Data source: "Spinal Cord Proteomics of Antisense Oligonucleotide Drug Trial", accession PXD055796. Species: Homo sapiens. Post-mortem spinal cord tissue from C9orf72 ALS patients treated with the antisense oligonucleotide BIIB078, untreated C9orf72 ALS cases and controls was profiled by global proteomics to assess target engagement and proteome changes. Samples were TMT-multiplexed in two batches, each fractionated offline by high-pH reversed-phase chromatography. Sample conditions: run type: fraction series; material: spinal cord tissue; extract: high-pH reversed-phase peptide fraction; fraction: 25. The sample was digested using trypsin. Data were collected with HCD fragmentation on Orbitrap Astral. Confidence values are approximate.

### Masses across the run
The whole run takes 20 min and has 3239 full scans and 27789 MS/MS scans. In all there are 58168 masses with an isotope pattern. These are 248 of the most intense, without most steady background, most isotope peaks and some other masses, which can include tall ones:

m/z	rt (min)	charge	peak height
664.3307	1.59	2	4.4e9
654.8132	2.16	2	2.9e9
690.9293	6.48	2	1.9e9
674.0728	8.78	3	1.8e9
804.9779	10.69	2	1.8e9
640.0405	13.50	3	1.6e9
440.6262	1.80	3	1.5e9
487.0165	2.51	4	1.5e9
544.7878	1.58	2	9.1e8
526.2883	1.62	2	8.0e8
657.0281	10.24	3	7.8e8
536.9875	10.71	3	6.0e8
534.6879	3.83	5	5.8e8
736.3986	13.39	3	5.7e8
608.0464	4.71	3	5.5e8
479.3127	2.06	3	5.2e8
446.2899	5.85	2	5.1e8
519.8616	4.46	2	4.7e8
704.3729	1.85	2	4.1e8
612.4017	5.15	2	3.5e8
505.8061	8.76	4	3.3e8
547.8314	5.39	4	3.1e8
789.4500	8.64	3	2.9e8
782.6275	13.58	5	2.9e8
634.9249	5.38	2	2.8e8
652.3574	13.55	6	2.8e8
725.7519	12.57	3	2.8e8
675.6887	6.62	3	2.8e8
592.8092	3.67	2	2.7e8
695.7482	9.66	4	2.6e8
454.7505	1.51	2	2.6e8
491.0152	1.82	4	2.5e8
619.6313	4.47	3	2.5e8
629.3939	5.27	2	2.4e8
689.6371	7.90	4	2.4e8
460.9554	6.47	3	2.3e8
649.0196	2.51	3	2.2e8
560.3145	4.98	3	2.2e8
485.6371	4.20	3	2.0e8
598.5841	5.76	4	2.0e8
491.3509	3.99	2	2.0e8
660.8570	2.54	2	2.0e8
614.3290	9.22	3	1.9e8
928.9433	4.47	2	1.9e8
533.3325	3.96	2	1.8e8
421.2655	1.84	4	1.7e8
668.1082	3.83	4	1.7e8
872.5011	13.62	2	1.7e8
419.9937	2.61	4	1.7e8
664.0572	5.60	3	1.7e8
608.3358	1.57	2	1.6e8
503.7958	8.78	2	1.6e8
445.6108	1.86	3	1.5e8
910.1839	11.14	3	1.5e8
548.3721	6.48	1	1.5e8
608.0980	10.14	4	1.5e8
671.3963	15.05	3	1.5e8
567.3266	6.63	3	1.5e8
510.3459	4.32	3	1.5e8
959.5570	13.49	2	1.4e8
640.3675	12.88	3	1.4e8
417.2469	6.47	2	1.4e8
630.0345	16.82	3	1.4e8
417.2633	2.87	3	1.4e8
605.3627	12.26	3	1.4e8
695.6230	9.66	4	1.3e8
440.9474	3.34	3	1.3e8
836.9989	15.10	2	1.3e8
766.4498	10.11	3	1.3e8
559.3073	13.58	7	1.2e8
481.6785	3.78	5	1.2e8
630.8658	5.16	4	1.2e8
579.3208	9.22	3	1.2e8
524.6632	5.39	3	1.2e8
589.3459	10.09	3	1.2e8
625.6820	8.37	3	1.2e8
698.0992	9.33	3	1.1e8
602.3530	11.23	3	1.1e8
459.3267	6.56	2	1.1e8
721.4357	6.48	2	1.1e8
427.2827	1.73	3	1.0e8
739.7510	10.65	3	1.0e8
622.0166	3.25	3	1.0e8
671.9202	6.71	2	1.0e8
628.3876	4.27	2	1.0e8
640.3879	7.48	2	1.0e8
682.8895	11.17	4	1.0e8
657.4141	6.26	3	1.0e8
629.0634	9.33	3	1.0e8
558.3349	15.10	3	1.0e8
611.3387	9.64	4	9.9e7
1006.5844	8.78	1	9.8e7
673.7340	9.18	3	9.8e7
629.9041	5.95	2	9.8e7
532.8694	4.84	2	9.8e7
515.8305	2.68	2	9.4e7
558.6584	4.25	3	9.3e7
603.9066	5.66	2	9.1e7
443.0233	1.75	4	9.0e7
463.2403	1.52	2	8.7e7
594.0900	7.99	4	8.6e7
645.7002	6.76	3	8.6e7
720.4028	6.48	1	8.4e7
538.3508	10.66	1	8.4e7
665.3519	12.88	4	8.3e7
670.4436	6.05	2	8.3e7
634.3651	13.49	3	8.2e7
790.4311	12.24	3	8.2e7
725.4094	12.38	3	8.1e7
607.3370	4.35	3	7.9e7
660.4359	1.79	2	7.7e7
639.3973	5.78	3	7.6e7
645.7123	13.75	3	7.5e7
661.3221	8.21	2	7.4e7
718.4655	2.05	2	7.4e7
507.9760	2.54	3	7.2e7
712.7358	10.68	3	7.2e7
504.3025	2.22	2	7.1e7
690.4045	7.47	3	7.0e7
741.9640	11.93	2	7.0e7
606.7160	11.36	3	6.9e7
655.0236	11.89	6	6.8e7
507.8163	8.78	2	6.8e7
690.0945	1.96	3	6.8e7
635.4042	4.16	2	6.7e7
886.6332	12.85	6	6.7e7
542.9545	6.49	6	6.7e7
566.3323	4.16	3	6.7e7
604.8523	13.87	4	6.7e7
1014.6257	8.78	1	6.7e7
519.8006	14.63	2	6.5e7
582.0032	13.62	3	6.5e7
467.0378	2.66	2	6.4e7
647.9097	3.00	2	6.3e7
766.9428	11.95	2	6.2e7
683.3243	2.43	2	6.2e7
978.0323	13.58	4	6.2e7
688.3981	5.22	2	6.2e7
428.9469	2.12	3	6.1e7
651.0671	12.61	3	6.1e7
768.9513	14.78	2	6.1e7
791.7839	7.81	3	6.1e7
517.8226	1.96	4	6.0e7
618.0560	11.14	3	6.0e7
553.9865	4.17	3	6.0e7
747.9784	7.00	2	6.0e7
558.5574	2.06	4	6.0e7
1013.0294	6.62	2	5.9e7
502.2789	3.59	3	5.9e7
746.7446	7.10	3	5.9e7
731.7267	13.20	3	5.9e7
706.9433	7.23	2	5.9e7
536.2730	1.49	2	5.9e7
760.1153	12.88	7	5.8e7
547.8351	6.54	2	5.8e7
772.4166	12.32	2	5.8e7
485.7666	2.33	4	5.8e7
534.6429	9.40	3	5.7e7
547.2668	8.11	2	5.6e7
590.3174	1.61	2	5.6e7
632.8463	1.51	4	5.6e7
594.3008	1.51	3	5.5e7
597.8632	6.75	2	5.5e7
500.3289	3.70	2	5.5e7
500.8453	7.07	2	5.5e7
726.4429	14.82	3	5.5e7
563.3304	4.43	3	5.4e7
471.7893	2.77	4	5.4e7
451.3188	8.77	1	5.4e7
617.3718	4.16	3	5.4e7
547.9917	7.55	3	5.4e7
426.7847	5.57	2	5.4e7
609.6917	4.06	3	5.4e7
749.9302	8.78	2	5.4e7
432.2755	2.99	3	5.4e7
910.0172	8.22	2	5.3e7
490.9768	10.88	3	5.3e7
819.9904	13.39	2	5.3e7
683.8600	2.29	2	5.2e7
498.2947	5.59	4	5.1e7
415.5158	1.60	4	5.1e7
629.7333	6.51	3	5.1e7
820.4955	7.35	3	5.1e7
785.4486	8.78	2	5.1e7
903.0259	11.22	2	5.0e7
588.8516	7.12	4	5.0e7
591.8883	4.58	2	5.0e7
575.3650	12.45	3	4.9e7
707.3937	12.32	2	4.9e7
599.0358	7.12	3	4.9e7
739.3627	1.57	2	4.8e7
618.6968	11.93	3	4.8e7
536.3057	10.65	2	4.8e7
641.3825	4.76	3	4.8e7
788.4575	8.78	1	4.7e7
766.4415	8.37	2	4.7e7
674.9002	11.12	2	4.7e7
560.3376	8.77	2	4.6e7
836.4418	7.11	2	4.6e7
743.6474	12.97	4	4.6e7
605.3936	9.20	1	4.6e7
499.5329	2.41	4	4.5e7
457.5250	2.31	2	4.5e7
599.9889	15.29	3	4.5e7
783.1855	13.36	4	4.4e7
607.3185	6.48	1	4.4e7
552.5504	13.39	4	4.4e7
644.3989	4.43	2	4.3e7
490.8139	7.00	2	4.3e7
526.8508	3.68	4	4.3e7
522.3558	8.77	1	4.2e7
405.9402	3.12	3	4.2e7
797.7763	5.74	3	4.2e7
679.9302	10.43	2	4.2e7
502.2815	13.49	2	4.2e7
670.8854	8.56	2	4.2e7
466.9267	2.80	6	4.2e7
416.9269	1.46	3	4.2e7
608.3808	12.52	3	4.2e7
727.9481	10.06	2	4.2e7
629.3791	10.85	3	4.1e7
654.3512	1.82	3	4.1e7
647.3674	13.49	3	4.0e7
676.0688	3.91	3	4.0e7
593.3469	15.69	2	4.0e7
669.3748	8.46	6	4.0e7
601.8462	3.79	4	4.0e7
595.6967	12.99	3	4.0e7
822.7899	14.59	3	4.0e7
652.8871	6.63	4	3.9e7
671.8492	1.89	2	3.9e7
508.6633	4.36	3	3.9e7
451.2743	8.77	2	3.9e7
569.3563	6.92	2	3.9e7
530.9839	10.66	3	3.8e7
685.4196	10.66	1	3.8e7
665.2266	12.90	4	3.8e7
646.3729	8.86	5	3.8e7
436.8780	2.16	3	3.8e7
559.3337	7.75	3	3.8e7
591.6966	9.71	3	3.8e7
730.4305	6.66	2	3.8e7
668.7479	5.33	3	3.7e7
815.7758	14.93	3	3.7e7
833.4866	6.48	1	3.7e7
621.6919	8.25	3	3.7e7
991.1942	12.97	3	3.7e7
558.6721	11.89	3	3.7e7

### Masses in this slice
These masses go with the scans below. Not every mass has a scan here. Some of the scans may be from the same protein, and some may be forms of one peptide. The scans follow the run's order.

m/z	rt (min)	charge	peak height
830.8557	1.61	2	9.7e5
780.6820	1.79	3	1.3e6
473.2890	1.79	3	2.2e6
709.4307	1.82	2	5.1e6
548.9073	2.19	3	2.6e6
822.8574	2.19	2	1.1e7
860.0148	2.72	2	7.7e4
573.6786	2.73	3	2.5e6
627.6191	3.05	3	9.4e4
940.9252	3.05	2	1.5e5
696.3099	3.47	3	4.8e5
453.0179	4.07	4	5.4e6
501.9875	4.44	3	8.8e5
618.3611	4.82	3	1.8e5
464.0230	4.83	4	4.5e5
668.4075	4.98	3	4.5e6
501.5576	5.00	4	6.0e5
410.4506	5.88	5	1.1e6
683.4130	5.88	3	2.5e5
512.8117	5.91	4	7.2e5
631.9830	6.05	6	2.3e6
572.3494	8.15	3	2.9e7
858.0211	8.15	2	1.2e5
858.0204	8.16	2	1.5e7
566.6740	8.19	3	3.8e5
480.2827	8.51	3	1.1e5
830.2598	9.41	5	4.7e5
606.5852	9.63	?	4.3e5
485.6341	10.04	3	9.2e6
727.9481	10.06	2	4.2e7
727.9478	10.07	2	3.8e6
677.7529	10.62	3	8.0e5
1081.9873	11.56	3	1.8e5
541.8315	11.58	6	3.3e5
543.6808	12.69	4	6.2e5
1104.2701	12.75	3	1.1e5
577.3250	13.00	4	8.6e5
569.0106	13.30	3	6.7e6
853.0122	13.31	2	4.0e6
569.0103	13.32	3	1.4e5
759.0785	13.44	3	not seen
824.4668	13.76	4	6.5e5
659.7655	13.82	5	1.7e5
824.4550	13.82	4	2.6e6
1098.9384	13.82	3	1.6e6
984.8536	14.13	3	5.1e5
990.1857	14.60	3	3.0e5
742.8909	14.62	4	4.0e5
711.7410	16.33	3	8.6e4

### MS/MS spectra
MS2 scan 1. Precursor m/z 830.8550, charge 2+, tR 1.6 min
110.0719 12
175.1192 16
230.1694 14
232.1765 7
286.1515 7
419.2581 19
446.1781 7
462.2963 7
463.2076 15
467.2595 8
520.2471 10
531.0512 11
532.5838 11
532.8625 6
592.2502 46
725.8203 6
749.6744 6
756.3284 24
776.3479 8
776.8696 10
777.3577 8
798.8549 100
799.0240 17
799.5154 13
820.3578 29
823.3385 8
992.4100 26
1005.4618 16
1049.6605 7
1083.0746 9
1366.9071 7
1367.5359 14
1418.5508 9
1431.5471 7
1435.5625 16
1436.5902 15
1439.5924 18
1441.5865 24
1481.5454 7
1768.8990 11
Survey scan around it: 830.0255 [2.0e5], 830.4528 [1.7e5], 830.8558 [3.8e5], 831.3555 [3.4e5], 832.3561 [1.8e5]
Matched peaks: 798.8549 parent-CH4SO²⁺; 592.2502 y4; 820.3578 y6; 419.2581 b1; 175.1192 y1; 1005.4618 b6-CH4SO; 463.2076 y3; 823.3385 b4-H2O; 286.1515 y2-NH3; 446.1781 y3-NH3
Interpretation: (tmtpro)-NC(cam)M(ox)DIDEC(cam)QR
Estimated confidence: 0.99
From: Fibrillin-1 (FBN1, P35555)

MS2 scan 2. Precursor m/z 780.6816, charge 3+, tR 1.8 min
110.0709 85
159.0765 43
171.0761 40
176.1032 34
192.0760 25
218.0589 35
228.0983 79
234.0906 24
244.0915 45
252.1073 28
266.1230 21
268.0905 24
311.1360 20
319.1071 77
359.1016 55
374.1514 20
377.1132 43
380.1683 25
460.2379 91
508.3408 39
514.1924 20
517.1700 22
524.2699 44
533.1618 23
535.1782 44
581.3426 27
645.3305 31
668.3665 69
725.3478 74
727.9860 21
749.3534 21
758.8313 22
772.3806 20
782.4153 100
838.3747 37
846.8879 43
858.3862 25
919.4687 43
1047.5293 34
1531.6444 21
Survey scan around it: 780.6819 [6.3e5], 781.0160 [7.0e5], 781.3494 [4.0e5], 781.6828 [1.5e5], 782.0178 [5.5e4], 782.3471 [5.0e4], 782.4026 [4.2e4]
Matched peaks: 782.4153 y4; 460.2379 y5²⁺; 110.0709 immonium H; 319.1071 b3; 725.3478 y10²⁺; 668.3665 y3; 359.1016 C(cam)TD-H2O internal; 244.0915 NE internal; 524.2699 y7²⁺; 535.1782 b5; 919.4687 y5; 846.8879 y12²⁺; 159.0765 b2; 377.1132 C(cam)TD internal; 508.3408 y2; 838.3747 y12-NH3²⁺; 218.0589 GC(cam) internal; 1047.5293 y7; 645.3305 y9²⁺; 252.1073 HN internal; 380.1683 GAHN internal; 533.1618 NEC(cam)E internal; 517.1700 b5-H2O; 266.1230 GAH internal; 727.9860 y16³⁺
Interpretation: TGC(cam)TDINEC(cam)EIGAHNC(cam)GK(tmtpro)
Estimated confidence: 0.99
From: Fibrillin-1 (FBN1, P35555)

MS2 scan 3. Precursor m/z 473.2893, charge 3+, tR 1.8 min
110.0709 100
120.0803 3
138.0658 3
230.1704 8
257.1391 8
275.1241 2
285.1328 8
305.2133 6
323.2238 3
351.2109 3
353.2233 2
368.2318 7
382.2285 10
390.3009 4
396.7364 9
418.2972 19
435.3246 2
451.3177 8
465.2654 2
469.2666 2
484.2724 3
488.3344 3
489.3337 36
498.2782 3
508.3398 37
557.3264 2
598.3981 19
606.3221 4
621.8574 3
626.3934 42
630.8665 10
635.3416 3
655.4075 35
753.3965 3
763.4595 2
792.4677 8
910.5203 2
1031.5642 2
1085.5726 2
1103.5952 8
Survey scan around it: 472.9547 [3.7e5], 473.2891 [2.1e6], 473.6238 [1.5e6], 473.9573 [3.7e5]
Matched peaks: 110.0709 immonium H; 626.3934 b3; 508.3398 y2; 489.3337 b2; 655.4075 y3; 598.3981 a3; 418.2972 b1; 382.2285 b4²⁺; 396.7364 y4²⁺; 285.1328 HF internal; 257.1391 HF-CO internal; 451.3177 y1; 792.4677 y4; 305.2133 intact tag; 390.3009 a1; 484.2724 b6²⁺; 120.0803 immonium F; 275.1241 HH internal; 910.5203 b5; 465.2654 y5²⁺
Interpretation: (tmtpro)-LAHHFGK(tmtpro)
Estimated confidence: 0.99
From: Hemoglobin subunit beta (HBB, P68871) (or a close relative)

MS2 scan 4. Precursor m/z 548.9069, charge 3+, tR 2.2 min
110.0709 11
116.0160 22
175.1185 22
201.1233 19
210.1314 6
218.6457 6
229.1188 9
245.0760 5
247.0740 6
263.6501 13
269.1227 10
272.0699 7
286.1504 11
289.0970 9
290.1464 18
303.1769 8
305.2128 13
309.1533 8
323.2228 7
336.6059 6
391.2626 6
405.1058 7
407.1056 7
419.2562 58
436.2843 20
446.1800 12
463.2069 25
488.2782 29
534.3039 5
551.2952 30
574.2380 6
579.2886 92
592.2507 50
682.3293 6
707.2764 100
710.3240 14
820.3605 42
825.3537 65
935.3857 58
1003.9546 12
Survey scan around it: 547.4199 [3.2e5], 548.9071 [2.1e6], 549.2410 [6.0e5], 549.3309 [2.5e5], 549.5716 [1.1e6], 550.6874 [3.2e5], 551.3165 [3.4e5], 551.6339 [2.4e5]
Against scan 1, the neutral mass is about 16.00 Da lighter. The peaks in common include that scan's b1, y1, y3, y4 and y6.
Matched peaks: 707.2764 y5; 579.2886 b2; 825.3537 b4; 419.2562 b1; 935.3857 y7; 592.2507 y4; 820.3605 y6; 551.2952 a2; 463.2069 y3; 175.1185 y1; 201.1233 DI-CO internal; 710.3240 b3; 305.2128 intact tag; 446.1800 y3-NH3; 286.1504 y2-NH3; 229.1188 DI internal; 289.0970 C(cam)Q internal; 303.1769 y2; 407.1056 C(cam)MD internal; 405.1058 DEC(cam) internal; 247.0740 MD internal; 682.3293 a3; 391.2626 a1; 574.2380 y4-H2O; 245.0760 DE internal
Interpretation: (tmtpro)-NC(cam)MDIDEC(cam)QR
Estimated confidence: 0.99
From: Fibrillin-1 (FBN1, P35555)

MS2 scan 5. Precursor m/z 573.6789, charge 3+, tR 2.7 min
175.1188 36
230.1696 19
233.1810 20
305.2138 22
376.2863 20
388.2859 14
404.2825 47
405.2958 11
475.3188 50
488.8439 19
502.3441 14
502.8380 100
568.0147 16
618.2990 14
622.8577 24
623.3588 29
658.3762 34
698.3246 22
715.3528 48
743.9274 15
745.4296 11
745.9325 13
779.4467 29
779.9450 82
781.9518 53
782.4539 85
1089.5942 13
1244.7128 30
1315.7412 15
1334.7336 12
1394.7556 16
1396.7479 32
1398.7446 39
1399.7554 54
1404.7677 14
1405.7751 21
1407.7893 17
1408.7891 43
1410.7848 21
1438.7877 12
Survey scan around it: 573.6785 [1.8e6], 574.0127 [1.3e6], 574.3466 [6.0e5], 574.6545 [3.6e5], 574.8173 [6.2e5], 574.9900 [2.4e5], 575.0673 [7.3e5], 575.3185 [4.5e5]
Matched peaks: 502.8380 b4²⁺; 475.3188 b2; 715.3528 y6; 404.2825 b1; 175.1188 y1; 658.3762 y9²⁺; 1244.7128 y8; 623.3588 y8²⁺ iso1; 622.8577 y8²⁺; 305.2138 intact tag; 698.3246 y6-NH3; 376.2863 a1; 1315.7412 y9; 618.2990 y5
Interpretation: (tmtpro)-VAPK(tmtpro)PPQMSR
Estimated confidence: 0.99
From: Stromal interaction molecule 1 (STIM1, Q13586)

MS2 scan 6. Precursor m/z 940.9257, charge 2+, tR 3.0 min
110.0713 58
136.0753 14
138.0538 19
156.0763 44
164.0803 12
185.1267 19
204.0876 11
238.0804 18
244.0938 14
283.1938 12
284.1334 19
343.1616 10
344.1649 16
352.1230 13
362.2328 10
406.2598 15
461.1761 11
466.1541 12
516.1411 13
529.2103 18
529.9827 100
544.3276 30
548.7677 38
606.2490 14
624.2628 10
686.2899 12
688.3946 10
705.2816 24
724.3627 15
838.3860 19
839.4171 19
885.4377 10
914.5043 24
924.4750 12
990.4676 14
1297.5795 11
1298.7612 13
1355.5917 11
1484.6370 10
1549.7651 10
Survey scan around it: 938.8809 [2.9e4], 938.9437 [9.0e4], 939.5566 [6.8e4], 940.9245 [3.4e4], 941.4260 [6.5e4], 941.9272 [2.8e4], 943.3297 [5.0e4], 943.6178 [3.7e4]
Matched peaks: 110.0713 immonium H; 156.0763 y1; 284.1334 y3; 724.3627 b4; 406.2598 b1; 686.2899 y6; 1355.5917 b9; 1484.6370 b10; 343.1616 DIN internal
Interpretation: (tmtpro)-TGC(cam)TDINEC(cam)EIGAH
Estimated confidence: 0.99
From: Fibrillin-1 (FBN1, P35555)

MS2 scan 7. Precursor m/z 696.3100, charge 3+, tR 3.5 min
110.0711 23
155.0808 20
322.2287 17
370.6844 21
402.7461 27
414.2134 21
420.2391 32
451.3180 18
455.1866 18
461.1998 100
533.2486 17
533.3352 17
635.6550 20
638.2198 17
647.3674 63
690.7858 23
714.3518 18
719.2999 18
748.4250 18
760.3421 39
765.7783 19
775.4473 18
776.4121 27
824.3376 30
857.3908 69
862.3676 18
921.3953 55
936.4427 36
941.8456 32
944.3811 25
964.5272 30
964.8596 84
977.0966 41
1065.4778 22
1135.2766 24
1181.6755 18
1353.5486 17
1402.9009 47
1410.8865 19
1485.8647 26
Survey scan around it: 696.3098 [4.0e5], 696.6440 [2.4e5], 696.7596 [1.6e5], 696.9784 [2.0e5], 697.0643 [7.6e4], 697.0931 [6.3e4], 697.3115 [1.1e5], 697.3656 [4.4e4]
Matched peaks: 461.1998 y8²⁺; 857.3908 y8-CH4SO; 647.3674 b3; 921.3953 y8; 760.3421 y7-CH4SO; 936.4427 b5; 420.2391 b1; 824.3376 y7; 776.4121 b4; 1065.4778 b6
Interpretation: (tmtpro)-DINEC(cam)ETPGIC(cam)M(ox)N(deam)GR
Estimated confidence: 0.70
Competing matches: anything else 0.30
From: Fibrillin-1 (FBN1, P35555), if the peptide is right

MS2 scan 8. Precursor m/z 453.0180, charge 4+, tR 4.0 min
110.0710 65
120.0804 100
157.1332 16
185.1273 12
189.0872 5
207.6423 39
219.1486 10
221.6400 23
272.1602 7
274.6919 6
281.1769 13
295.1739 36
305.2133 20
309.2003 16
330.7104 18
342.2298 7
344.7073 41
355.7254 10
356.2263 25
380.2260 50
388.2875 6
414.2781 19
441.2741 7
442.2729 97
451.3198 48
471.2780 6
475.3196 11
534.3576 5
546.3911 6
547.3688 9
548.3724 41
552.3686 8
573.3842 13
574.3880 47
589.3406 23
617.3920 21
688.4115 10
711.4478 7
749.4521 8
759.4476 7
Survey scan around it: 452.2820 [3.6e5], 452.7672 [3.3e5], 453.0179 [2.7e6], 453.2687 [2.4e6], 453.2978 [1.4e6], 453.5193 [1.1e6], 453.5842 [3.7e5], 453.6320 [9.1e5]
Matched peaks: 120.0804 immonium F; 442.2729 b1; 110.0710 immonium H; 380.2260 b4²⁺; 451.3198 y1; 344.7073 b3²⁺; 295.1739 b2²⁺; 221.6400 b1²⁺; 589.3406 b2; 617.3920 y3-H2O; 305.2133 intact tag; 414.2781 a1; 309.2003 y3-H2O²⁺; 157.1332 AL-CO internal; 185.1273 AL internal; 688.4115 b3; 552.3686 y2; 749.4521 y4; 272.1602 ALS internal; 759.4476 b4; 471.2780 b6-H2O²⁺; 534.3576 y2-H2O; 189.0872 ST internal
Interpretation: (tmtpro)-HFVALSTNT(-h2o)TK(tmtpro)
Estimated confidence: 0.50
Competing matches: (tmtpro)-HFVALSTNTT(-h2o)K(tmtpro) 0.15; (tmtpro)-HFVALS(-h2o)TNTTK(tmtpro) 0.15; (tmtpro)-HFVALST(-h2o)NTTK(tmtpro) 0.05
Positional isomers that this scan does not fully resolve.
From: Glucose-6-phosphate isomerase (GPI, P06744)

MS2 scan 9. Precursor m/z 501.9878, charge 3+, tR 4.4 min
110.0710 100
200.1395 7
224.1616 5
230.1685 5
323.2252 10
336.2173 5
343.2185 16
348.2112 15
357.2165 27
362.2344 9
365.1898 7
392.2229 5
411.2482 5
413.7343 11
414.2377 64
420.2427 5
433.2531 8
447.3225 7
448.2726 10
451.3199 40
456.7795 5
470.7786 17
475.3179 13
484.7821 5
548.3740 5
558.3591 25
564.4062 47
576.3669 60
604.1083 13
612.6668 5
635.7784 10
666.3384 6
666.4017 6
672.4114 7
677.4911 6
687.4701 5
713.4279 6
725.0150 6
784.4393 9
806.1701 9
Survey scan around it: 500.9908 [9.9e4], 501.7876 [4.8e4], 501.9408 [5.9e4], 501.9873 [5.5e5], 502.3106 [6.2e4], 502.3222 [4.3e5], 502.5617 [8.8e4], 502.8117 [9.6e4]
Matched peaks: 110.0710 immonium H; 414.2377 b5²⁺; 576.3669 b3; 564.4062 y2; 451.3199 y1; 357.2165 b4²⁺; 558.3591 b3-H2O; 470.7786 b6²⁺; 348.2112 b4-H2O²⁺; 475.3179 b2; 362.2344 b1; 447.3225 a2; 365.1898 HNL internal; 713.4279 b4; 677.4911 y3; 548.3740 a3
Interpretation: (tmtpro)-GLTHNLLK(tmtpro)
Estimated confidence: 0.99
From: Protein mono-ADP-ribosyltransferase PARP14 (PARP14, Q460N5)

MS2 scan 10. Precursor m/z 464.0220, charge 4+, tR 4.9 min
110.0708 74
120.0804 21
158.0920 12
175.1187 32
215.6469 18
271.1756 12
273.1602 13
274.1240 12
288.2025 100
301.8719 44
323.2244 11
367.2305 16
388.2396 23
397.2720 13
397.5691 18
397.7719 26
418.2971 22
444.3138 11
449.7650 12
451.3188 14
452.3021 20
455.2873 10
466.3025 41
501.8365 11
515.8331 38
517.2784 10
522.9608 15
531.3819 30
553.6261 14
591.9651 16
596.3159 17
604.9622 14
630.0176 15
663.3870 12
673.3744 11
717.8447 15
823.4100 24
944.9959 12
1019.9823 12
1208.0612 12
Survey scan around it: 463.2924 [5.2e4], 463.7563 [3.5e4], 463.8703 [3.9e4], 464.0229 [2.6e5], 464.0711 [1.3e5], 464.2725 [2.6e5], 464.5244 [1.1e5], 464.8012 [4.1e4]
Matched peaks: 288.2025 y2; 110.0708 immonium H; 466.3025 b3²⁺; 515.8331 b4²⁺; 175.1187 y1; 397.7719 b2²⁺; 823.4100 y6; 120.0804 immonium F; 397.5691 b5³⁺; 158.0920 y1-NH3; 271.1756 y2-NH3; 663.3870 y5; 274.1240 C(cam)I internal
Interpretation: (tmtpro)-K(tmtpro)GHVC(cam)IFDIR
Estimated confidence: 0.98
From: DmX-like protein 2 (DMXL2, Q8TDJ6)

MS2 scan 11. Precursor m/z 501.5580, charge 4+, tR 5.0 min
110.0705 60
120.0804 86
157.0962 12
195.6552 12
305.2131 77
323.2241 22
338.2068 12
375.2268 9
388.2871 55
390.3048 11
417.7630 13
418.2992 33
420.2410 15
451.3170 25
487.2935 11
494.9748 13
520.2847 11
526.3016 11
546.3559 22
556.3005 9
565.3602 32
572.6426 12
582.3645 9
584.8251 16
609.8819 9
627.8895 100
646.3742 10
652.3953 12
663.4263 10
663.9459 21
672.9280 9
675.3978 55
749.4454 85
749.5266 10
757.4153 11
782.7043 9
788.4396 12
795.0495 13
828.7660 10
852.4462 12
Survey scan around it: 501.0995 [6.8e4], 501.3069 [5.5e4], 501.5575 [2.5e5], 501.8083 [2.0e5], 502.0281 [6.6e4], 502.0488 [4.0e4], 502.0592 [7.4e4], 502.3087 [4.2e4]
Matched peaks: 627.8895 b5²⁺; 120.0804 immonium F; 749.4454 y4; 305.2131 intact tag; 675.3978 b3; 418.2992 b1; 565.3602 y2; 451.3170 y1; 546.3559 b2; 652.3953 y3; 390.3048 a1; 582.3645 y5-H2O²⁺; 375.2268 y4²⁺
Interpretation: (tmtpro)-IQEFK(tmtpro)PSNK(tmtpro)
Estimated confidence: 0.99
From: Ubiquitin-like modifier-activating enzyme 6 (UBA6, A0AVT1)

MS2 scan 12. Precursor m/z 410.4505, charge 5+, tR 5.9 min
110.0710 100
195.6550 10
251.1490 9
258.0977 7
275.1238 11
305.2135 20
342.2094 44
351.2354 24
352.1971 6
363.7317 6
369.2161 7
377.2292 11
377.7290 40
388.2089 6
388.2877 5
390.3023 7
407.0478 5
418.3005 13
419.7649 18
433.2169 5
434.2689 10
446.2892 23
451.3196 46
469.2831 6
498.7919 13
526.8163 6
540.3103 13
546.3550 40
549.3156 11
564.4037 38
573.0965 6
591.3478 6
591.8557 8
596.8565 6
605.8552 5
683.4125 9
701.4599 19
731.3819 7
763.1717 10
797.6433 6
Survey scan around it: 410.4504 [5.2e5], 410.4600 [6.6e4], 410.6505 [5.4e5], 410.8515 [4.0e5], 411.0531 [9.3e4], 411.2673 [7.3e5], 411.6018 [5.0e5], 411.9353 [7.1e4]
Matched peaks: 110.0710 immonium H; 451.3196 y1; 342.2094 b3²⁺; 546.3550 b2; 377.7290 b4²⁺; 564.4037 y2; 351.2354 y3²⁺; 305.2135 intact tag; 701.4599 y3; 419.7649 y4²⁺; 418.3005 b1; 540.3103 b7-H2O²⁺; 498.7919 b6²⁺; 275.1238 HH internal; 549.3156 b7²⁺; 434.2689 b5²⁺; 683.4125 b3; 251.1490 IH internal; 369.2161 b4-NH3²⁺; 390.3023 a1; 596.8565 b8-H2O²⁺; 352.1971 TIH internal; 591.3478 y7²⁺; 388.2089 IHH internal; 605.8552 b8²⁺; 407.0478 parent-NH3⁵⁺
Interpretation: (tmtpro)-IQHALETIHHLK(tmtpro)
Estimated confidence: 0.99
From: DmX-like protein 2 (DMXL2, Q8TDJ6)

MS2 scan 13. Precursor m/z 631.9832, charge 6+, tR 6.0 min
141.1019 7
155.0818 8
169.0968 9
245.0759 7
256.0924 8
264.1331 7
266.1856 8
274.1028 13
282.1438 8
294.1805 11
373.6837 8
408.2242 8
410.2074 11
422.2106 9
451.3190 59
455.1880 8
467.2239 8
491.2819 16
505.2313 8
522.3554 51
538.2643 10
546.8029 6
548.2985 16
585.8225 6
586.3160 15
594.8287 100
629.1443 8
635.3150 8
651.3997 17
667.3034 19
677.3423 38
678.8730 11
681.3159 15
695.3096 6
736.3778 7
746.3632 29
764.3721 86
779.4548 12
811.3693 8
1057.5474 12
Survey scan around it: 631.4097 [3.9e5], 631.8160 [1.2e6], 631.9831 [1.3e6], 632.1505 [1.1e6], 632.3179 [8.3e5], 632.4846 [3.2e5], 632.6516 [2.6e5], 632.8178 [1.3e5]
Matched peaks: 594.8287 y9²⁺; 764.3721 b5; 451.3190 y1; 522.3554 y2; 677.3423 b4; 746.3632 b5-H2O; 651.3997 y3; 548.2985 b3; 491.2819 b2; 586.3160 y9-NH3²⁺; 274.1028 GES internal; 1057.5474 b8; 779.4548 y5; 294.1805 PPV internal; 678.8730 y11²⁺; 538.2643 PPSQGA internal; 169.0968 PA internal; 408.2242 PPVN internal; 467.2239 PPSQG internal; 282.1438 SPP internal; 256.0924 GES-H2O internal; 245.0759 DE internal; 264.1331 SPP-H2O internal; 736.3778 a5; 141.1019 PA-CO internal; 585.8225 y9-H2O²⁺
Interpretation: (tmtpro)-GEGESPPVNGTDEAAGATGDAIEPAPPSQGAEAK(tmtpro) selected as M+1
Estimated confidence: 0.90
From: MARCKS-related protein (MARCKSL1, P49006)

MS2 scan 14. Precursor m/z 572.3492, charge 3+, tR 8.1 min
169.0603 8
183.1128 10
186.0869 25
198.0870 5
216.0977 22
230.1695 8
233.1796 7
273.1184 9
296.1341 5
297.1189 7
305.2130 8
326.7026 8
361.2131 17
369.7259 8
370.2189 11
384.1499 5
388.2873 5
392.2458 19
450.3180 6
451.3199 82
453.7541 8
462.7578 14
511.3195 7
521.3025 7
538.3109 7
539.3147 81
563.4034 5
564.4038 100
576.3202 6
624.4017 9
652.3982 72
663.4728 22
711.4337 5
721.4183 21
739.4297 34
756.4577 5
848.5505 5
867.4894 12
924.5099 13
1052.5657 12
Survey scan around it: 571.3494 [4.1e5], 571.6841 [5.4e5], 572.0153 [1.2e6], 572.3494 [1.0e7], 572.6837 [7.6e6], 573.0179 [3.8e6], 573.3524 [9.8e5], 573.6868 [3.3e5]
Matched peaks: 564.4038 y2; 451.3199 y1; 539.3147 b2; 652.3982 b3; 739.4297 b4; 186.0869 QG internal; 663.4728 y3; 216.0977 SQ internal; 721.4183 b4-H2O; 392.2458 b1; 924.5099 b6; 1052.5657 b7; 867.4894 b5; 624.4017 a3; 273.1184 SQG internal; 305.2130 intact tag; 521.3025 b2-H2O; 511.3195 a2; 711.4337 a4; 198.0870 SQ-H2O internal; 848.5505 y5
Interpretation: (tmtpro)-SFLSQGQVLK(tmtpro)
Estimated confidence: 0.99
From: ATP synthase peripheral stalk subunit OSCP, mitochondrial (ATP5PO, P48047)

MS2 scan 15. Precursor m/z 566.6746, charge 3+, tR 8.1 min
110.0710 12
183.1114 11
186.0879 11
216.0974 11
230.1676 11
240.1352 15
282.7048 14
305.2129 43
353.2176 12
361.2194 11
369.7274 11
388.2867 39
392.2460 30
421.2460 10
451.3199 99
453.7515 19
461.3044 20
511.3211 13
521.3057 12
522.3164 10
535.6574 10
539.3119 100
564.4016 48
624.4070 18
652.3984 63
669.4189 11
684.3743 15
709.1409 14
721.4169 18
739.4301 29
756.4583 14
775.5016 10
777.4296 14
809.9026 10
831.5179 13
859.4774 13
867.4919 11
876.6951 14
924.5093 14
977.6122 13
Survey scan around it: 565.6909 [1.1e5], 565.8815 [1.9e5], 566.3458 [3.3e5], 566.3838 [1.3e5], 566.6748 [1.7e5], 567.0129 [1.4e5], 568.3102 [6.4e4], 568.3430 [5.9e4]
Relative to scan 14, the neutral mass is about 17.02 Da lighter. Shared peaks include that scan's b1, b2, b3, b4, b5, b6, y1 and y2. Shifted by that mass: scan 14's y5 to 831.5179.
Matched peaks: 539.3119 b2; 451.3199 y1; 652.3984 b3; 564.4016 y2; 305.2129 intact tag; 392.2460 b1; 739.4301 b4; 624.4070 a3; 721.4169 b4-H2O; 924.5093 b6; 282.7048 y2²⁺; 511.3211 a2; 831.5179 y5; 521.3057 b2-H2O; 867.4919 b5; 216.0974 SQ internal; 186.0879 QG internal
Interpretation: (tmtpro)-SFLSQGQ(-nh3)VLK(tmtpro)
Estimated confidence: 0.75
Competing matches: anything else 0.25
From: ATP synthase peripheral stalk subunit OSCP, mitochondrial (ATP5PO, P48047), if the peptide is right

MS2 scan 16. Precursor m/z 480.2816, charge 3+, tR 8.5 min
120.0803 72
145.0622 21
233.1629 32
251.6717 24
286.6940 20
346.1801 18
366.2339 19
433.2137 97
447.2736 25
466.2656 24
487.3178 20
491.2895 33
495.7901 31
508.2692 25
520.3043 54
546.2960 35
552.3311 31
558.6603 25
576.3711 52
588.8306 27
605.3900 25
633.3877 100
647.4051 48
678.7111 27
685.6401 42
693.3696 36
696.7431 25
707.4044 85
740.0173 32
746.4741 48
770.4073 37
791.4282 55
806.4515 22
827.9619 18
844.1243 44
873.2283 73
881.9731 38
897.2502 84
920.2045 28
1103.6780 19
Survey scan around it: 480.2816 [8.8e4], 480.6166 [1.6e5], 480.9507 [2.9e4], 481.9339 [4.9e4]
Matched peaks: 633.3877 b3; 433.2137 y4; 120.0803 immonium F; 520.3043 b2; 746.4741 b4; 693.3696 y6; 546.2960 y5; 605.3900 a3; 806.4515 y7; 346.1801 y3
Interpretation: (tmtpro)-TNLIFLSGNR
Estimated confidence: 0.99
From: Alanyl-tRNA editing protein Aarsd1 (AARSD1, Q9BTE6)

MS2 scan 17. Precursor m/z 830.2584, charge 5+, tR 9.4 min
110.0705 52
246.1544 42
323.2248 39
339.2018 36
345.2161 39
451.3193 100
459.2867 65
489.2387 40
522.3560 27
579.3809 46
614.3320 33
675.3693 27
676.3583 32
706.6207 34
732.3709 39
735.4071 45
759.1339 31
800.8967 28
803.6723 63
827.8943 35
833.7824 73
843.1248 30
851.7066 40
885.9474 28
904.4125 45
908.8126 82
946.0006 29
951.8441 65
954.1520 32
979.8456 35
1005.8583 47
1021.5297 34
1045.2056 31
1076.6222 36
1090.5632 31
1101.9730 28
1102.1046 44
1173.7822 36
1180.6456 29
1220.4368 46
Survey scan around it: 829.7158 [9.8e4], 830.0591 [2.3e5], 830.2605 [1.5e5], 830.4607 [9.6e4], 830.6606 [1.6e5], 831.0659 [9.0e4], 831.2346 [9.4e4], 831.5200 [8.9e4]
Matched peaks: -
Interpretation: no reliable match

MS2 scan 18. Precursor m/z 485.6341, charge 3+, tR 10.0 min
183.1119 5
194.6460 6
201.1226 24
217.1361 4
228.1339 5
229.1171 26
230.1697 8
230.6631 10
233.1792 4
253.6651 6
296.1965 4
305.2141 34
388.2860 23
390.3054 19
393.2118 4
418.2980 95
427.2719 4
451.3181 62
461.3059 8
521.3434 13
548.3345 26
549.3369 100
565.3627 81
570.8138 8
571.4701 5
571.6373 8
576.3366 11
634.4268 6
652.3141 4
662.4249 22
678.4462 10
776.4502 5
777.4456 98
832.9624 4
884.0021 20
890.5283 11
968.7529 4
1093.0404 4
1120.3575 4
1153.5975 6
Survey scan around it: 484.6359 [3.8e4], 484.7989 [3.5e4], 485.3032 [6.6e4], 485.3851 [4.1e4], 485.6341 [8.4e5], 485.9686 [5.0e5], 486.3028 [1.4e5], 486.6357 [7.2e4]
Matched peaks: 549.3369 b2; 777.4456 b4; 418.2980 b1; 565.3627 y2; 451.3181 y1; 305.2141 intact tag; 548.3345 y2-NH3; 229.1171 LD internal; 201.1226 LD-CO internal; 662.4249 b3; 390.3054 a1; 521.3434 a2; 890.5283 b5; 678.4462 y3; 634.4268 a3; 776.4502 y4-NH3; 228.1339 LN internal
Interpretation: (tmtpro)-LMLDLNK(tmtpro)
Estimated confidence: 0.99
From: Trifunctional enzyme subunit beta, mitochondrial (HADHB, P55084)

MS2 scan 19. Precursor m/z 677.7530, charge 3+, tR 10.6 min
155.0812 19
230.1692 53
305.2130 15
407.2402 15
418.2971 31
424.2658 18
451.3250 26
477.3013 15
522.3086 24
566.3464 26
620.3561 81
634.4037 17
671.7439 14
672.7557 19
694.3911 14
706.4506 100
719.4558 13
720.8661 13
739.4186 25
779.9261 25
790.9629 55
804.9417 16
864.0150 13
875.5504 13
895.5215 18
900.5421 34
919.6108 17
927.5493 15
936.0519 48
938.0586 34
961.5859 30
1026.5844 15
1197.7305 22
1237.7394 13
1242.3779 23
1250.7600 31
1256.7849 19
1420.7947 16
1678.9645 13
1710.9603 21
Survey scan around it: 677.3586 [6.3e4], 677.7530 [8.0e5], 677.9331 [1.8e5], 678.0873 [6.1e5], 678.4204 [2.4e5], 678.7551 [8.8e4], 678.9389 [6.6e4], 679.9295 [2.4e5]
Matched peaks: 706.4506 y10²⁺; 620.3561 b3; 790.9629 b12²⁺; 566.3464 y2; 522.3086 b7²⁺; 424.2658 GPIR internal; 305.2130 intact tag; 1026.5844 b7-NH3; 671.7439 parent-H2O³⁺; 875.5504 y5
Interpretation: (tmtpro)-SIDGPIRLPIVDK(tmtpro)
Estimated confidence: 0.90
From: Eukaryotic peptide chain release factor GTP-binding subunit ERF3B (GSPT2, Q8IYD1)

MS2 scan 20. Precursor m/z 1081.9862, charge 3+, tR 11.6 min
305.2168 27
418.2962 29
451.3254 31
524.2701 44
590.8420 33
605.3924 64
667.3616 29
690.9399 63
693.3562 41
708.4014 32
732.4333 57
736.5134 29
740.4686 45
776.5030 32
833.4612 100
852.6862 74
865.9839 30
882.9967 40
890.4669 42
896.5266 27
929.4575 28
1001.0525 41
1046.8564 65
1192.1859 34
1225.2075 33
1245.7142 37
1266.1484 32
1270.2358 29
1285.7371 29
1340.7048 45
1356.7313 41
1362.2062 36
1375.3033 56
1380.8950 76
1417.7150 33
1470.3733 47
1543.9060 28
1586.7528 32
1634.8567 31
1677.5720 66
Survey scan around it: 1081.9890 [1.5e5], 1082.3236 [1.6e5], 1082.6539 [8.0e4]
Matched peaks: 833.4612 b10²⁺; 1380.8950 y7; 605.3924 y3; 690.9399 y7²⁺; 732.4333 b8²⁺; 740.4686 y8²⁺; 882.9967 b11²⁺; 1245.7142 y18-NH3²⁺; 590.8420 b5²⁺; 451.3254 y1
Interpretation: (tmtpro)-K(tmtpro)AQDEGLLSDVVPFK(tmtpro)VPGK(tmtpro)
Estimated confidence: 0.90
From: Trifunctional enzyme subunit beta, mitochondrial (HADHB, P55084)

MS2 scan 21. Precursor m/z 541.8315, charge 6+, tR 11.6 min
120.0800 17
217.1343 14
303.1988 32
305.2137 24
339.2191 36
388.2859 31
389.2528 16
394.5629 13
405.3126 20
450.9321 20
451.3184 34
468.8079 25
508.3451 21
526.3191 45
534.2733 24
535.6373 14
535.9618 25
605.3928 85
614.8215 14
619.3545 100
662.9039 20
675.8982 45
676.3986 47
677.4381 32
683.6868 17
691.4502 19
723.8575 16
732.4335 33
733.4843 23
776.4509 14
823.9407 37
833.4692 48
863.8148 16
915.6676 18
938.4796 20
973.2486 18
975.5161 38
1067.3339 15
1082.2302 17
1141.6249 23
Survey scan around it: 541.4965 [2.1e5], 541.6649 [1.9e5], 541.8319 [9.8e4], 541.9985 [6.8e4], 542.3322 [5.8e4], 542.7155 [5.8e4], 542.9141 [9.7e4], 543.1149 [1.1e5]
Matched peaks: 619.3545 b6²⁺; 605.3928 y3; 833.4692 b10²⁺; 676.3986 b7²⁺ iso1; 526.3191 b4²⁺; 675.8982 b7²⁺; 451.3184 y1; 732.4335 b8²⁺; 303.1988 y3²⁺; 468.8079 b3²⁺; 305.2137 intact tag; 508.3451 y2; 120.0800 immonium F
Interpretation: (tmtpro)-K(tmtpro)AQDEGLLSDVVPFK(tmtpro)VPGK(tmtpro) selected as M+2
Estimated confidence: 0.99
From: Trifunctional enzyme subunit beta, mitochondrial (HADHB, P55084)

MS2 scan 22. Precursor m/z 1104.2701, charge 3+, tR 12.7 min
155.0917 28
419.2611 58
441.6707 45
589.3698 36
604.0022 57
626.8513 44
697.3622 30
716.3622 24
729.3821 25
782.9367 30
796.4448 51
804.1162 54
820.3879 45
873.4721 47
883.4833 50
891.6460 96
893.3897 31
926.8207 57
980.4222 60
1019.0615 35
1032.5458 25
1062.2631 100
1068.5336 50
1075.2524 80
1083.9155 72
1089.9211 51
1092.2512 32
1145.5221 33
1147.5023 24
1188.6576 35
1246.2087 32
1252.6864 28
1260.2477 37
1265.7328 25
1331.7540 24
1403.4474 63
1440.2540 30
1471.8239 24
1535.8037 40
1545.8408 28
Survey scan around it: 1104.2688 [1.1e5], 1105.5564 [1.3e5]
Matched peaks: 419.2611 b1; 883.4833 y14²⁺; 820.3879 y8; 626.8513 y9²⁺; 589.3698 b3; 1188.6576 b10; 1246.2087 b19²⁺; 1252.6864 y9; 1545.8408 b13
Interpretation: (tmtpro)-NIGIGGSDLGPLM(ox)VTEALK(tmtpro)PYSSGGPR
Estimated confidence: 0.55
Competing matches: (tmtpro)-NIGIGGSDLGP(ox)LMVTEALK(tmtpro)PYSSGGPR 0.05; anything else 0.40
Positional isomers that this scan does not fully resolve.
From: Glucose-6-phosphate isomerase (GPI, P06744), if the peptide is right

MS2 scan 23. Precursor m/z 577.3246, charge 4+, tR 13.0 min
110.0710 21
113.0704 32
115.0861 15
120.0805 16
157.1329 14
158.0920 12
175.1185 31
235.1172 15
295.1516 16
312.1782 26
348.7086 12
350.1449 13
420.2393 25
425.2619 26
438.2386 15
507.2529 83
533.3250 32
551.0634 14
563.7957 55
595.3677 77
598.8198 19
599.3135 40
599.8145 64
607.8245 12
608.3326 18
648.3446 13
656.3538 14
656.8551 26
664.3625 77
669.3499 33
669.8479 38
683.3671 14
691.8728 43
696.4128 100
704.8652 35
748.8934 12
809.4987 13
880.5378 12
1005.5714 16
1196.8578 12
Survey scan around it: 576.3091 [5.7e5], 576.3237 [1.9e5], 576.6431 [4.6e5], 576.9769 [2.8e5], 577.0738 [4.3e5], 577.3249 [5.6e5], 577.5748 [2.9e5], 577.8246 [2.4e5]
Matched peaks: 696.4128 y6; 507.2529 b6²⁺; 664.3625 b3; 595.3677 y5; 599.8145 b8²⁺ iso1; 563.7957 b7²⁺; 599.3135 b8²⁺; 533.3250 b2; 175.1185 y1; 312.1782 y2; 425.2619 y3; 420.2393 b1; 110.0710 immonium H; 295.1516 y2-NH3; 235.1172 PH internal; 350.1449 PHD internal; 809.4987 y7; 158.0920 y1-NH3; 880.5378 y8; 348.7086 y6²⁺
Interpretation: (tmtpro)-DLMPHDLARAALTGLLHR selected as M+2
Estimated confidence: 0.90
From: Trifunctional enzyme subunit beta, mitochondrial (HADHB, P55084)

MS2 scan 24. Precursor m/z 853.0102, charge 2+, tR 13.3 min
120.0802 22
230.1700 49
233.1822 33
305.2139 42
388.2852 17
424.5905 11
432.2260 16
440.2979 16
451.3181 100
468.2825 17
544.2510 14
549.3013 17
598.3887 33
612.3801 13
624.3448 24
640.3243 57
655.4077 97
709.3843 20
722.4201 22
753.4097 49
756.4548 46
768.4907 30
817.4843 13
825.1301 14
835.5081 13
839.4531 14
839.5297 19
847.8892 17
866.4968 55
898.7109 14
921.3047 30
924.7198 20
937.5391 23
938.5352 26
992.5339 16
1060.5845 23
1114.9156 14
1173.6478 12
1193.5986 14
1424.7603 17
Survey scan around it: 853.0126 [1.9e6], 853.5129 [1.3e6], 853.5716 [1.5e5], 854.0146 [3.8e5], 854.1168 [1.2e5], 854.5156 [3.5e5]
Matched peaks: 451.3181 y1; 655.4077 y3; 640.3243 b3; 866.4968 b5; 753.4097 b4; 305.2139 intact tag; 598.3887 y2; 768.4907 y4; 938.5352 b6 iso1; 937.5391 b6; 120.0802 immonium F; 839.5297 y5; 468.2825 b1
Interpretation: (tmtpro)-YGDLIALGFK(tmtpro)
Estimated confidence: 0.99
From: Long-chain-fatty-acid--CoA ligase ACSBG1 (ACSBG1, Q96GR2)

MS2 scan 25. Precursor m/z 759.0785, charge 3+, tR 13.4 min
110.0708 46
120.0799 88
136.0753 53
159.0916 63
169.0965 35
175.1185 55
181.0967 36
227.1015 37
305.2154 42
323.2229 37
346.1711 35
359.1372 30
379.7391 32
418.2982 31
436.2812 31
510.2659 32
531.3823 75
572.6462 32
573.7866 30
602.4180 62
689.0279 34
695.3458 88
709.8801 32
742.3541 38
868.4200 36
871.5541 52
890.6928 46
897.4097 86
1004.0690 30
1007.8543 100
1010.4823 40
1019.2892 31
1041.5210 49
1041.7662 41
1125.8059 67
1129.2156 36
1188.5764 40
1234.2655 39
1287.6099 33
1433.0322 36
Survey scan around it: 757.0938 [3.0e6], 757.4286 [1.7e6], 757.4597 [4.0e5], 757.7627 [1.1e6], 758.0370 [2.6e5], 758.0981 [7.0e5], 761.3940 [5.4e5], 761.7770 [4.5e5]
Matched peaks: 120.0799 immonium F; 695.3458 y6; 897.4097 y8; 531.3823 b2; 602.4180 b3; 175.1185 y1; 136.0753 immonium Y; 871.5541 b6-H2O; 305.2154 intact tag; 1010.4823 y9; 346.1711 y3-NH3; 510.2659 y4; 418.2982 b1
Interpretation: (tmtpro)-ILASSLVYNISDGQFTSR
Estimated confidence: 0.99
From: Isoform 5 of Probable E3 ubiquitin-protein ligase HECTD4 (HECTD4, Q9Y4D8-5)

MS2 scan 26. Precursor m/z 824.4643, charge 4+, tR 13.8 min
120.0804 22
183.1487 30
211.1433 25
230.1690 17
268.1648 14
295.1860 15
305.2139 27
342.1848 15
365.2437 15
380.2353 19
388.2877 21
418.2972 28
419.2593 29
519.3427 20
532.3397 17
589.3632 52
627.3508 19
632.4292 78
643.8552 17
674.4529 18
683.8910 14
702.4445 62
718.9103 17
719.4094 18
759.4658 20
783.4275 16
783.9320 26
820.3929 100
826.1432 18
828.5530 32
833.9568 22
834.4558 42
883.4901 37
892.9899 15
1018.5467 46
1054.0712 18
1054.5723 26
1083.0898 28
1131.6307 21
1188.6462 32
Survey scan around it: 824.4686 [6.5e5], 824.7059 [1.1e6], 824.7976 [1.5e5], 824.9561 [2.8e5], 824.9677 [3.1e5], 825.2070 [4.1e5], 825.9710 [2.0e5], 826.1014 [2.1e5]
Matched peaks: 820.3929 y8; 702.4445 b4; 589.3632 b3; 1018.5467 b8; 834.4558 y13²⁺ iso1; 883.4901 y14²⁺; 1188.6462 b10; 183.1487 PL-CO internal; 419.2593 b1; 305.2139 intact tag; 783.9320 y12²⁺ iso1; 1054.5723 y17²⁺ iso1; 211.1433 PL internal; 833.9568 y13²⁺; 1131.6307 b9; 759.4658 b5; 674.4529 a4; 719.4094 y11²⁺ iso1; 1054.0712 y17²⁺; 718.9103 y11²⁺; 532.3397 b2; 783.4275 y12²⁺; 342.1848 PLM internal; 268.1648 LGP internal
Interpretation: (tmtpro)-NIGIGGSDLGPLMVTEALK(tmtpro)PYSSGGPR
Estimated confidence: 0.90
From: Glucose-6-phosphate isomerase (GPI, P06744)

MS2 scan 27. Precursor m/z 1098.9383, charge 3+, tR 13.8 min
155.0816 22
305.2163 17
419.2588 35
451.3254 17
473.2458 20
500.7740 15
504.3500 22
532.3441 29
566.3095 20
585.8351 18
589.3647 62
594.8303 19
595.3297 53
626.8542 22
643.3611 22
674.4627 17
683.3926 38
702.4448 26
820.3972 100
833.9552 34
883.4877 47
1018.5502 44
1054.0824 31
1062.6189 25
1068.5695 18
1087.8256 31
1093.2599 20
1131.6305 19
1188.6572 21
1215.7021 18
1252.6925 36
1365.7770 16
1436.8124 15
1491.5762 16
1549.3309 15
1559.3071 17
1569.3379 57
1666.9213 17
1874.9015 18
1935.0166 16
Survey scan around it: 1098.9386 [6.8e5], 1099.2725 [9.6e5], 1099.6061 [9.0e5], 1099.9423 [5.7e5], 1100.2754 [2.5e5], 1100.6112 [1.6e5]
Same neutral mass as scan 26, in a different charge state and at about the same time. Recurring here: scan 26's b4, b8, b9, b10, y8, y13²⁺, y14²⁺ and y17²⁺.
Matched peaks: 820.3972 y8; 589.3647 b3; 883.4877 y14²⁺; 1018.5502 b8; 683.3926 y10²⁺; 1252.6925 y9; 419.2588 b1; 833.9552 y13²⁺; 1054.0824 y17²⁺; 532.3441 b2; 702.4448 b4; 626.8542 y9²⁺; 155.0816 GP internal; 504.3500 a2; 1188.6572 b10; 473.2458 y5; 1093.2599 parent-NH3³⁺; 1131.6305 b9; 305.2163 intact tag; 1666.9213 y13; 1365.7770 y10; 1436.8124 y11
Interpretation: (tmtpro)-NIGIGGSDLGPLMVTEALK(tmtpro)PYSSGGPR
Estimated confidence: 0.99
From: Glucose-6-phosphate isomerase (GPI, P06744)

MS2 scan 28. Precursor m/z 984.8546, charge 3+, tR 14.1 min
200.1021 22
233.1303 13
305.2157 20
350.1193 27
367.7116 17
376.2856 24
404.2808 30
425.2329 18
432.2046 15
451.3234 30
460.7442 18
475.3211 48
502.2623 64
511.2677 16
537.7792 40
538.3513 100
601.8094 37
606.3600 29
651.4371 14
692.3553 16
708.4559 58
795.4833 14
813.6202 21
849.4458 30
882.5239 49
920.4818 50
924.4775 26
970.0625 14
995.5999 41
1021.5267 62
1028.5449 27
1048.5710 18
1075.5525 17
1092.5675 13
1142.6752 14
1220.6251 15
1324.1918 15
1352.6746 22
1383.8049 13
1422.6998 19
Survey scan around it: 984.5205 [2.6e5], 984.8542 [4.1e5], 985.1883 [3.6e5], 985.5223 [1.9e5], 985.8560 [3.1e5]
Matched peaks: 538.3513 y2; 1021.5267 b7; 708.4559 y4; 920.4818 b6; 882.5239 y6; 475.3211 b2; 995.5999 y7; 849.4458 b5; 404.2808 b1; 451.3234 y1; 606.3600 b3; 350.1193 MAM(ox) internal; 376.2856 a1; 200.1021 AQ internal; 305.2157 intact tag; 1422.6998 b11; 1075.5525 b8-NH3; 1220.6251 b9; 1142.6752 y8; 651.4371 y3; 795.4833 y5; 1383.8049 y10; 1092.5675 b8
Interpretation: (tmtpro)-VAMQDATAQMAM(ox)LQFISSGLSK(tmtpro)
Estimated confidence: 0.90
Competing matches: (tmtpro)-VAMQDATAQM(ox)AMLQFISSGLSK(tmtpro) 0.10
Positional isomers that this scan does not fully resolve.
From: Aconitate hydratase, mitochondrial (ACO2, Q99798)

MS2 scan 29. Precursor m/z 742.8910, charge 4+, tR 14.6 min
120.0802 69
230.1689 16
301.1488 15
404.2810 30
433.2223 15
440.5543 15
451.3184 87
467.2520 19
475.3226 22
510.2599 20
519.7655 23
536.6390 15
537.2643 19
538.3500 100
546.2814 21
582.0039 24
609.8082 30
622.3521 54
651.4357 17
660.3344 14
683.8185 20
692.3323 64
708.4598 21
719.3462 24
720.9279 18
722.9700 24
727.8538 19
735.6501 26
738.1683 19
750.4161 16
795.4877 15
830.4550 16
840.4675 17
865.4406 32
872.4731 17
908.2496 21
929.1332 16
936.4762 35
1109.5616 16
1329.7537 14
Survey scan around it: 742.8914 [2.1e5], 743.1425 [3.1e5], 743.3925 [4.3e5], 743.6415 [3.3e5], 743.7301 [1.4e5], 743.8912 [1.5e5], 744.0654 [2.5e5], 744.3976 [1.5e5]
Compared with scan 28, the neutral mass is about 15.99 Da heavier. Shared peaks include scan 28's b1, b2, y1, y2, y3, y4 and y5. Moved by the same mass: that scan's b3 to 622.3521, b5 to 865.4406, b6 to 936.4762.
Matched peaks: 538.3500 y2; 451.3184 y1; 120.0802 immonium F; 622.3521 b3; 936.4762 b6; 865.4406 b5; 404.2810 b1; 475.3226 b2; 708.4598 y4; 651.4357 y3; 872.4731 b6-CH4SO; 750.4161 b4; 795.4877 y5; 301.1488 TAQ internal
Interpretation: (tmtpro)-VAM(ox)QDATAQM(ox)AMLQFISSGLSK(tmtpro)
Estimated confidence: 0.95
From: Aconitate hydratase, mitochondrial (ACO2, Q99798)

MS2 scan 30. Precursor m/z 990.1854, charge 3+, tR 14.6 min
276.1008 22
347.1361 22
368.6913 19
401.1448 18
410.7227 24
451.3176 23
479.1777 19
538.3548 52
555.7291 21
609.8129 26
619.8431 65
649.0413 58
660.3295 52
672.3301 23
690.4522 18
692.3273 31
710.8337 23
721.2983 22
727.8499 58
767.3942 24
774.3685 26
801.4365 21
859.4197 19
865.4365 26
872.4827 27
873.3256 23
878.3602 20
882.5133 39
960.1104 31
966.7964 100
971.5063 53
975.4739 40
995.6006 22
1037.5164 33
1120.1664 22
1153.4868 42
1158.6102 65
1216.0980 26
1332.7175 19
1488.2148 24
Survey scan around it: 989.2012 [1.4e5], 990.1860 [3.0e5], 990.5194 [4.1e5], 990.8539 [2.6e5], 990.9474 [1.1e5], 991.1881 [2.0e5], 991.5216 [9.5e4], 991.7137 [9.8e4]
Same neutral mass as scan 29, in a different charge state and at about the same time. Recurring here: scan 29's b5, y1 and y2.
Matched peaks: 538.3548 y2; 882.5133 y6; 1037.5164 b7; 865.4365 b5; 451.3176 y1; 995.6006 y7; 801.4365 b5-CH4SO; 690.4522 y4-H2O
Interpretation: (tmtpro)-VAM(ox)QDATAQM(ox)AMLQFISSGLSK(tmtpro)
Estimated confidence: 0.90
From: Aconitate hydratase, mitochondrial (ACO2, Q99798)

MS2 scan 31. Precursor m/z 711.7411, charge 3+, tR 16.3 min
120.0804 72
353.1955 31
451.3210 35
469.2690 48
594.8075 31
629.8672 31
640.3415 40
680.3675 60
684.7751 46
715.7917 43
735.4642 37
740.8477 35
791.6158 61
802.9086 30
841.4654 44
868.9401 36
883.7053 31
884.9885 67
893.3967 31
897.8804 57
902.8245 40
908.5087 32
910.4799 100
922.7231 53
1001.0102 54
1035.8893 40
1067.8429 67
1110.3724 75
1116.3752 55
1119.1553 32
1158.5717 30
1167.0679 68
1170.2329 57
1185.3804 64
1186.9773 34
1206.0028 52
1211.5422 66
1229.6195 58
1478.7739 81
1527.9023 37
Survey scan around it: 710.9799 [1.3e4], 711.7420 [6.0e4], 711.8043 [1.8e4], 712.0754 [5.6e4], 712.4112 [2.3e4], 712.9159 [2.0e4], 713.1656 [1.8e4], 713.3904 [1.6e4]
Matched peaks: 910.4799 b5; 120.0804 immonium F; 841.4654 y12-H2O²⁺; 735.4642 y4; 451.3210 y1
Interpretation: (tmtpro)-EDFTLLDFINAVK(tmtpro)
Estimated confidence: 0.90
From: Ubiquitin-like modifier-activating enzyme 6 (UBA6, A0AVT1)

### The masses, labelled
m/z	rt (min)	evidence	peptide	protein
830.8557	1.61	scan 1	(tmtpro)-NC(cam)M(ox)DIDEC(cam)QR	FBN1
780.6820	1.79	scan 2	TGC(cam)TDINEC(cam)EIGAHNC(cam)GK(tmtpro)	FBN1
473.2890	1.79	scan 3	(tmtpro)-LAHHFGK(tmtpro)	HBB (or a close relative)
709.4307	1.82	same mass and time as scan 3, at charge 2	(tmtpro)-LAHHFGK(tmtpro)	HBB (or a close relative)
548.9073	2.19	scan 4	(tmtpro)-NC(cam)MDIDEC(cam)QR	FBN1
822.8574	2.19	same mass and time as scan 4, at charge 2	(tmtpro)-NC(cam)MDIDEC(cam)QR	FBN1
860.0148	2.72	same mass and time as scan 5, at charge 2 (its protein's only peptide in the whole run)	(tmtpro)-VAPK(tmtpro)PPQMSR	STIM1 (rests on one peptide)
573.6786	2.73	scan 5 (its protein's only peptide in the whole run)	(tmtpro)-VAPK(tmtpro)PPQMSR	STIM1 (rests on one peptide)
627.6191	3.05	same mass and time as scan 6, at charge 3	(tmtpro)-TGC(cam)TDINEC(cam)EIGAH	FBN1
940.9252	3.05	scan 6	(tmtpro)-TGC(cam)TDINEC(cam)EIGAH	FBN1
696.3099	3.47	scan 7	(tmtpro)-DINEC(cam)ETPGIC(cam)M(ox)N(deam)GR (uncertain)	FBN1, if the peptide is right
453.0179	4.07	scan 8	(tmtpro)-HFVALSTNT(-h2o)TK(tmtpro) (site uncertain)	GPI
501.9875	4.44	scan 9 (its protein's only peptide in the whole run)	(tmtpro)-GLTHNLLK(tmtpro)	PARP14 (rests on one peptide)
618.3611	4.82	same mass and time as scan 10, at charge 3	(tmtpro)-K(tmtpro)GHVC(cam)IFDIR	DMXL2
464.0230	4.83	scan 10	(tmtpro)-K(tmtpro)GHVC(cam)IFDIR	DMXL2
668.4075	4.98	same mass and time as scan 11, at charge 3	(tmtpro)-IQEFK(tmtpro)PSNK(tmtpro)	UBA6
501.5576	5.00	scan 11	(tmtpro)-IQEFK(tmtpro)PSNK(tmtpro)	UBA6
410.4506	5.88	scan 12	(tmtpro)-IQHALETIHHLK(tmtpro)	DMXL2
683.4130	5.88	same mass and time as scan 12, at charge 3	(tmtpro)-IQHALETIHHLK(tmtpro)	DMXL2
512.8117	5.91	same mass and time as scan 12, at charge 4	(tmtpro)-IQHALETIHHLK(tmtpro)	DMXL2
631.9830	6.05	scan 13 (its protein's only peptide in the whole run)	(tmtpro)-GEGESPPVNGTDEAAGATGDAIEPAPPSQGAEAK(tmtpro) selected as M+1	MARCKSL1 (rests on one peptide)
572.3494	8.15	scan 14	(tmtpro)-SFLSQGQVLK(tmtpro)	ATP5PO
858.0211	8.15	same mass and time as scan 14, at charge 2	(tmtpro)-SFLSQGQVLK(tmtpro)	ATP5PO
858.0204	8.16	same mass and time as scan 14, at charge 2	(tmtpro)-SFLSQGQVLK(tmtpro)	ATP5PO
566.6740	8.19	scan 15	(tmtpro)-SFLSQGQ(-nh3)VLK(tmtpro) (uncertain)	ATP5PO, if the peptide is right
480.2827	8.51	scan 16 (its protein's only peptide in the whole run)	(tmtpro)-TNLIFLSGNR	AARSD1 (rests on one peptide)
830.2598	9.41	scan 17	no label	-
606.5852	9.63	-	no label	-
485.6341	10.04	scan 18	(tmtpro)-LMLDLNK(tmtpro)	HADHB
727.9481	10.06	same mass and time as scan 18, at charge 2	(tmtpro)-LMLDLNK(tmtpro)	HADHB
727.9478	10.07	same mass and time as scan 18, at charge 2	(tmtpro)-LMLDLNK(tmtpro)	HADHB
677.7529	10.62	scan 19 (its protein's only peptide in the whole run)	(tmtpro)-SIDGPIRLPIVDK(tmtpro)	GSPT2 (rests on one peptide)
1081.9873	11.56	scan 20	(tmtpro)-K(tmtpro)AQDEGLLSDVVPFK(tmtpro)VPGK(tmtpro)	HADHB
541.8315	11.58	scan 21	(tmtpro)-K(tmtpro)AQDEGLLSDVVPFK(tmtpro)VPGK(tmtpro) selected as M+2	HADHB
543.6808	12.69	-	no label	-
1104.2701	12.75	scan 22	(tmtpro)-NIGIGGSDLGPLM(ox)VTEALK(tmtpro)PYSSGGPR (uncertain)	GPI, if the peptide is right
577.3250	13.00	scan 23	(tmtpro)-DLMPHDLARAALTGLLHR selected as M+2	HADHB
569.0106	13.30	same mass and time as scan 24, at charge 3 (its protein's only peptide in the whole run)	(tmtpro)-YGDLIALGFK(tmtpro)	ACSBG1 (rests on one peptide)
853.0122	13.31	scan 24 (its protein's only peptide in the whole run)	(tmtpro)-YGDLIALGFK(tmtpro)	ACSBG1 (rests on one peptide)
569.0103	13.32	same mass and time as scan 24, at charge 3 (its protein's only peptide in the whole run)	(tmtpro)-YGDLIALGFK(tmtpro)	ACSBG1 (rests on one peptide)
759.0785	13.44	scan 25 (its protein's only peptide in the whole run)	(tmtpro)-ILASSLVYNISDGQFTSR	HECTD4 (rests on one peptide)
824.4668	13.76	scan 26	(tmtpro)-NIGIGGSDLGPLMVTEALK(tmtpro)PYSSGGPR	GPI
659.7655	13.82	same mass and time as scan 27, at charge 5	(tmtpro)-NIGIGGSDLGPLMVTEALK(tmtpro)PYSSGGPR	GPI
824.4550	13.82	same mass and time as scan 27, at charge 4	(tmtpro)-NIGIGGSDLGPLMVTEALK(tmtpro)PYSSGGPR	GPI
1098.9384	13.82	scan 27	(tmtpro)-NIGIGGSDLGPLMVTEALK(tmtpro)PYSSGGPR	GPI
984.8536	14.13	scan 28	(tmtpro)-VAMQDATAQMAM(ox)LQFISSGLSK(tmtpro) (site uncertain)	ACO2
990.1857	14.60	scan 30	(tmtpro)-VAM(ox)QDATAQM(ox)AMLQFISSGLSK(tmtpro)	ACO2
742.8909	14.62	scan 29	(tmtpro)-VAM(ox)QDATAQM(ox)AMLQFISSGLSK(tmtpro)	ACO2
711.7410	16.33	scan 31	(tmtpro)-EDFTLLDFINAVK(tmtpro)	UBA6

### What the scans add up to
- Scans 1, 2, 4 and 6: 3 peptides of Fibrillin-1 (FBN1, P35555). These scans cover residues 1110-1119 and 1318-1335 of its 2871 residues. Scan 7 may belong here too.
- Scans 8, 26 and 27: 2 peptides of Glucose-6-phosphate isomerase (GPI, P06744). These scans cover residues 154-180 and 242-252 of its 558 residues. Scan 22 may belong here too.
- Scans 10 and 12: 2 peptides of DmX-like protein 2 (DMXL2, Q8TDJ6). These scans cover residues 305-316 and 2921-2930 of its 3036 residues.
- Scans 11 and 31: 2 peptides of Ubiquitin-like modifier-activating enzyme 6 (UBA6, A0AVT1). These scans cover residues 792-800 and 964-976 of its 1052 residues.
- Scans 18, 20, 21 and 23: 3 peptides of Trifunctional enzyme subunit beta, mitochondrial (HADHB, P55084). These scans cover residues 73-90, 182-188 and 254-272 of its 474 residues.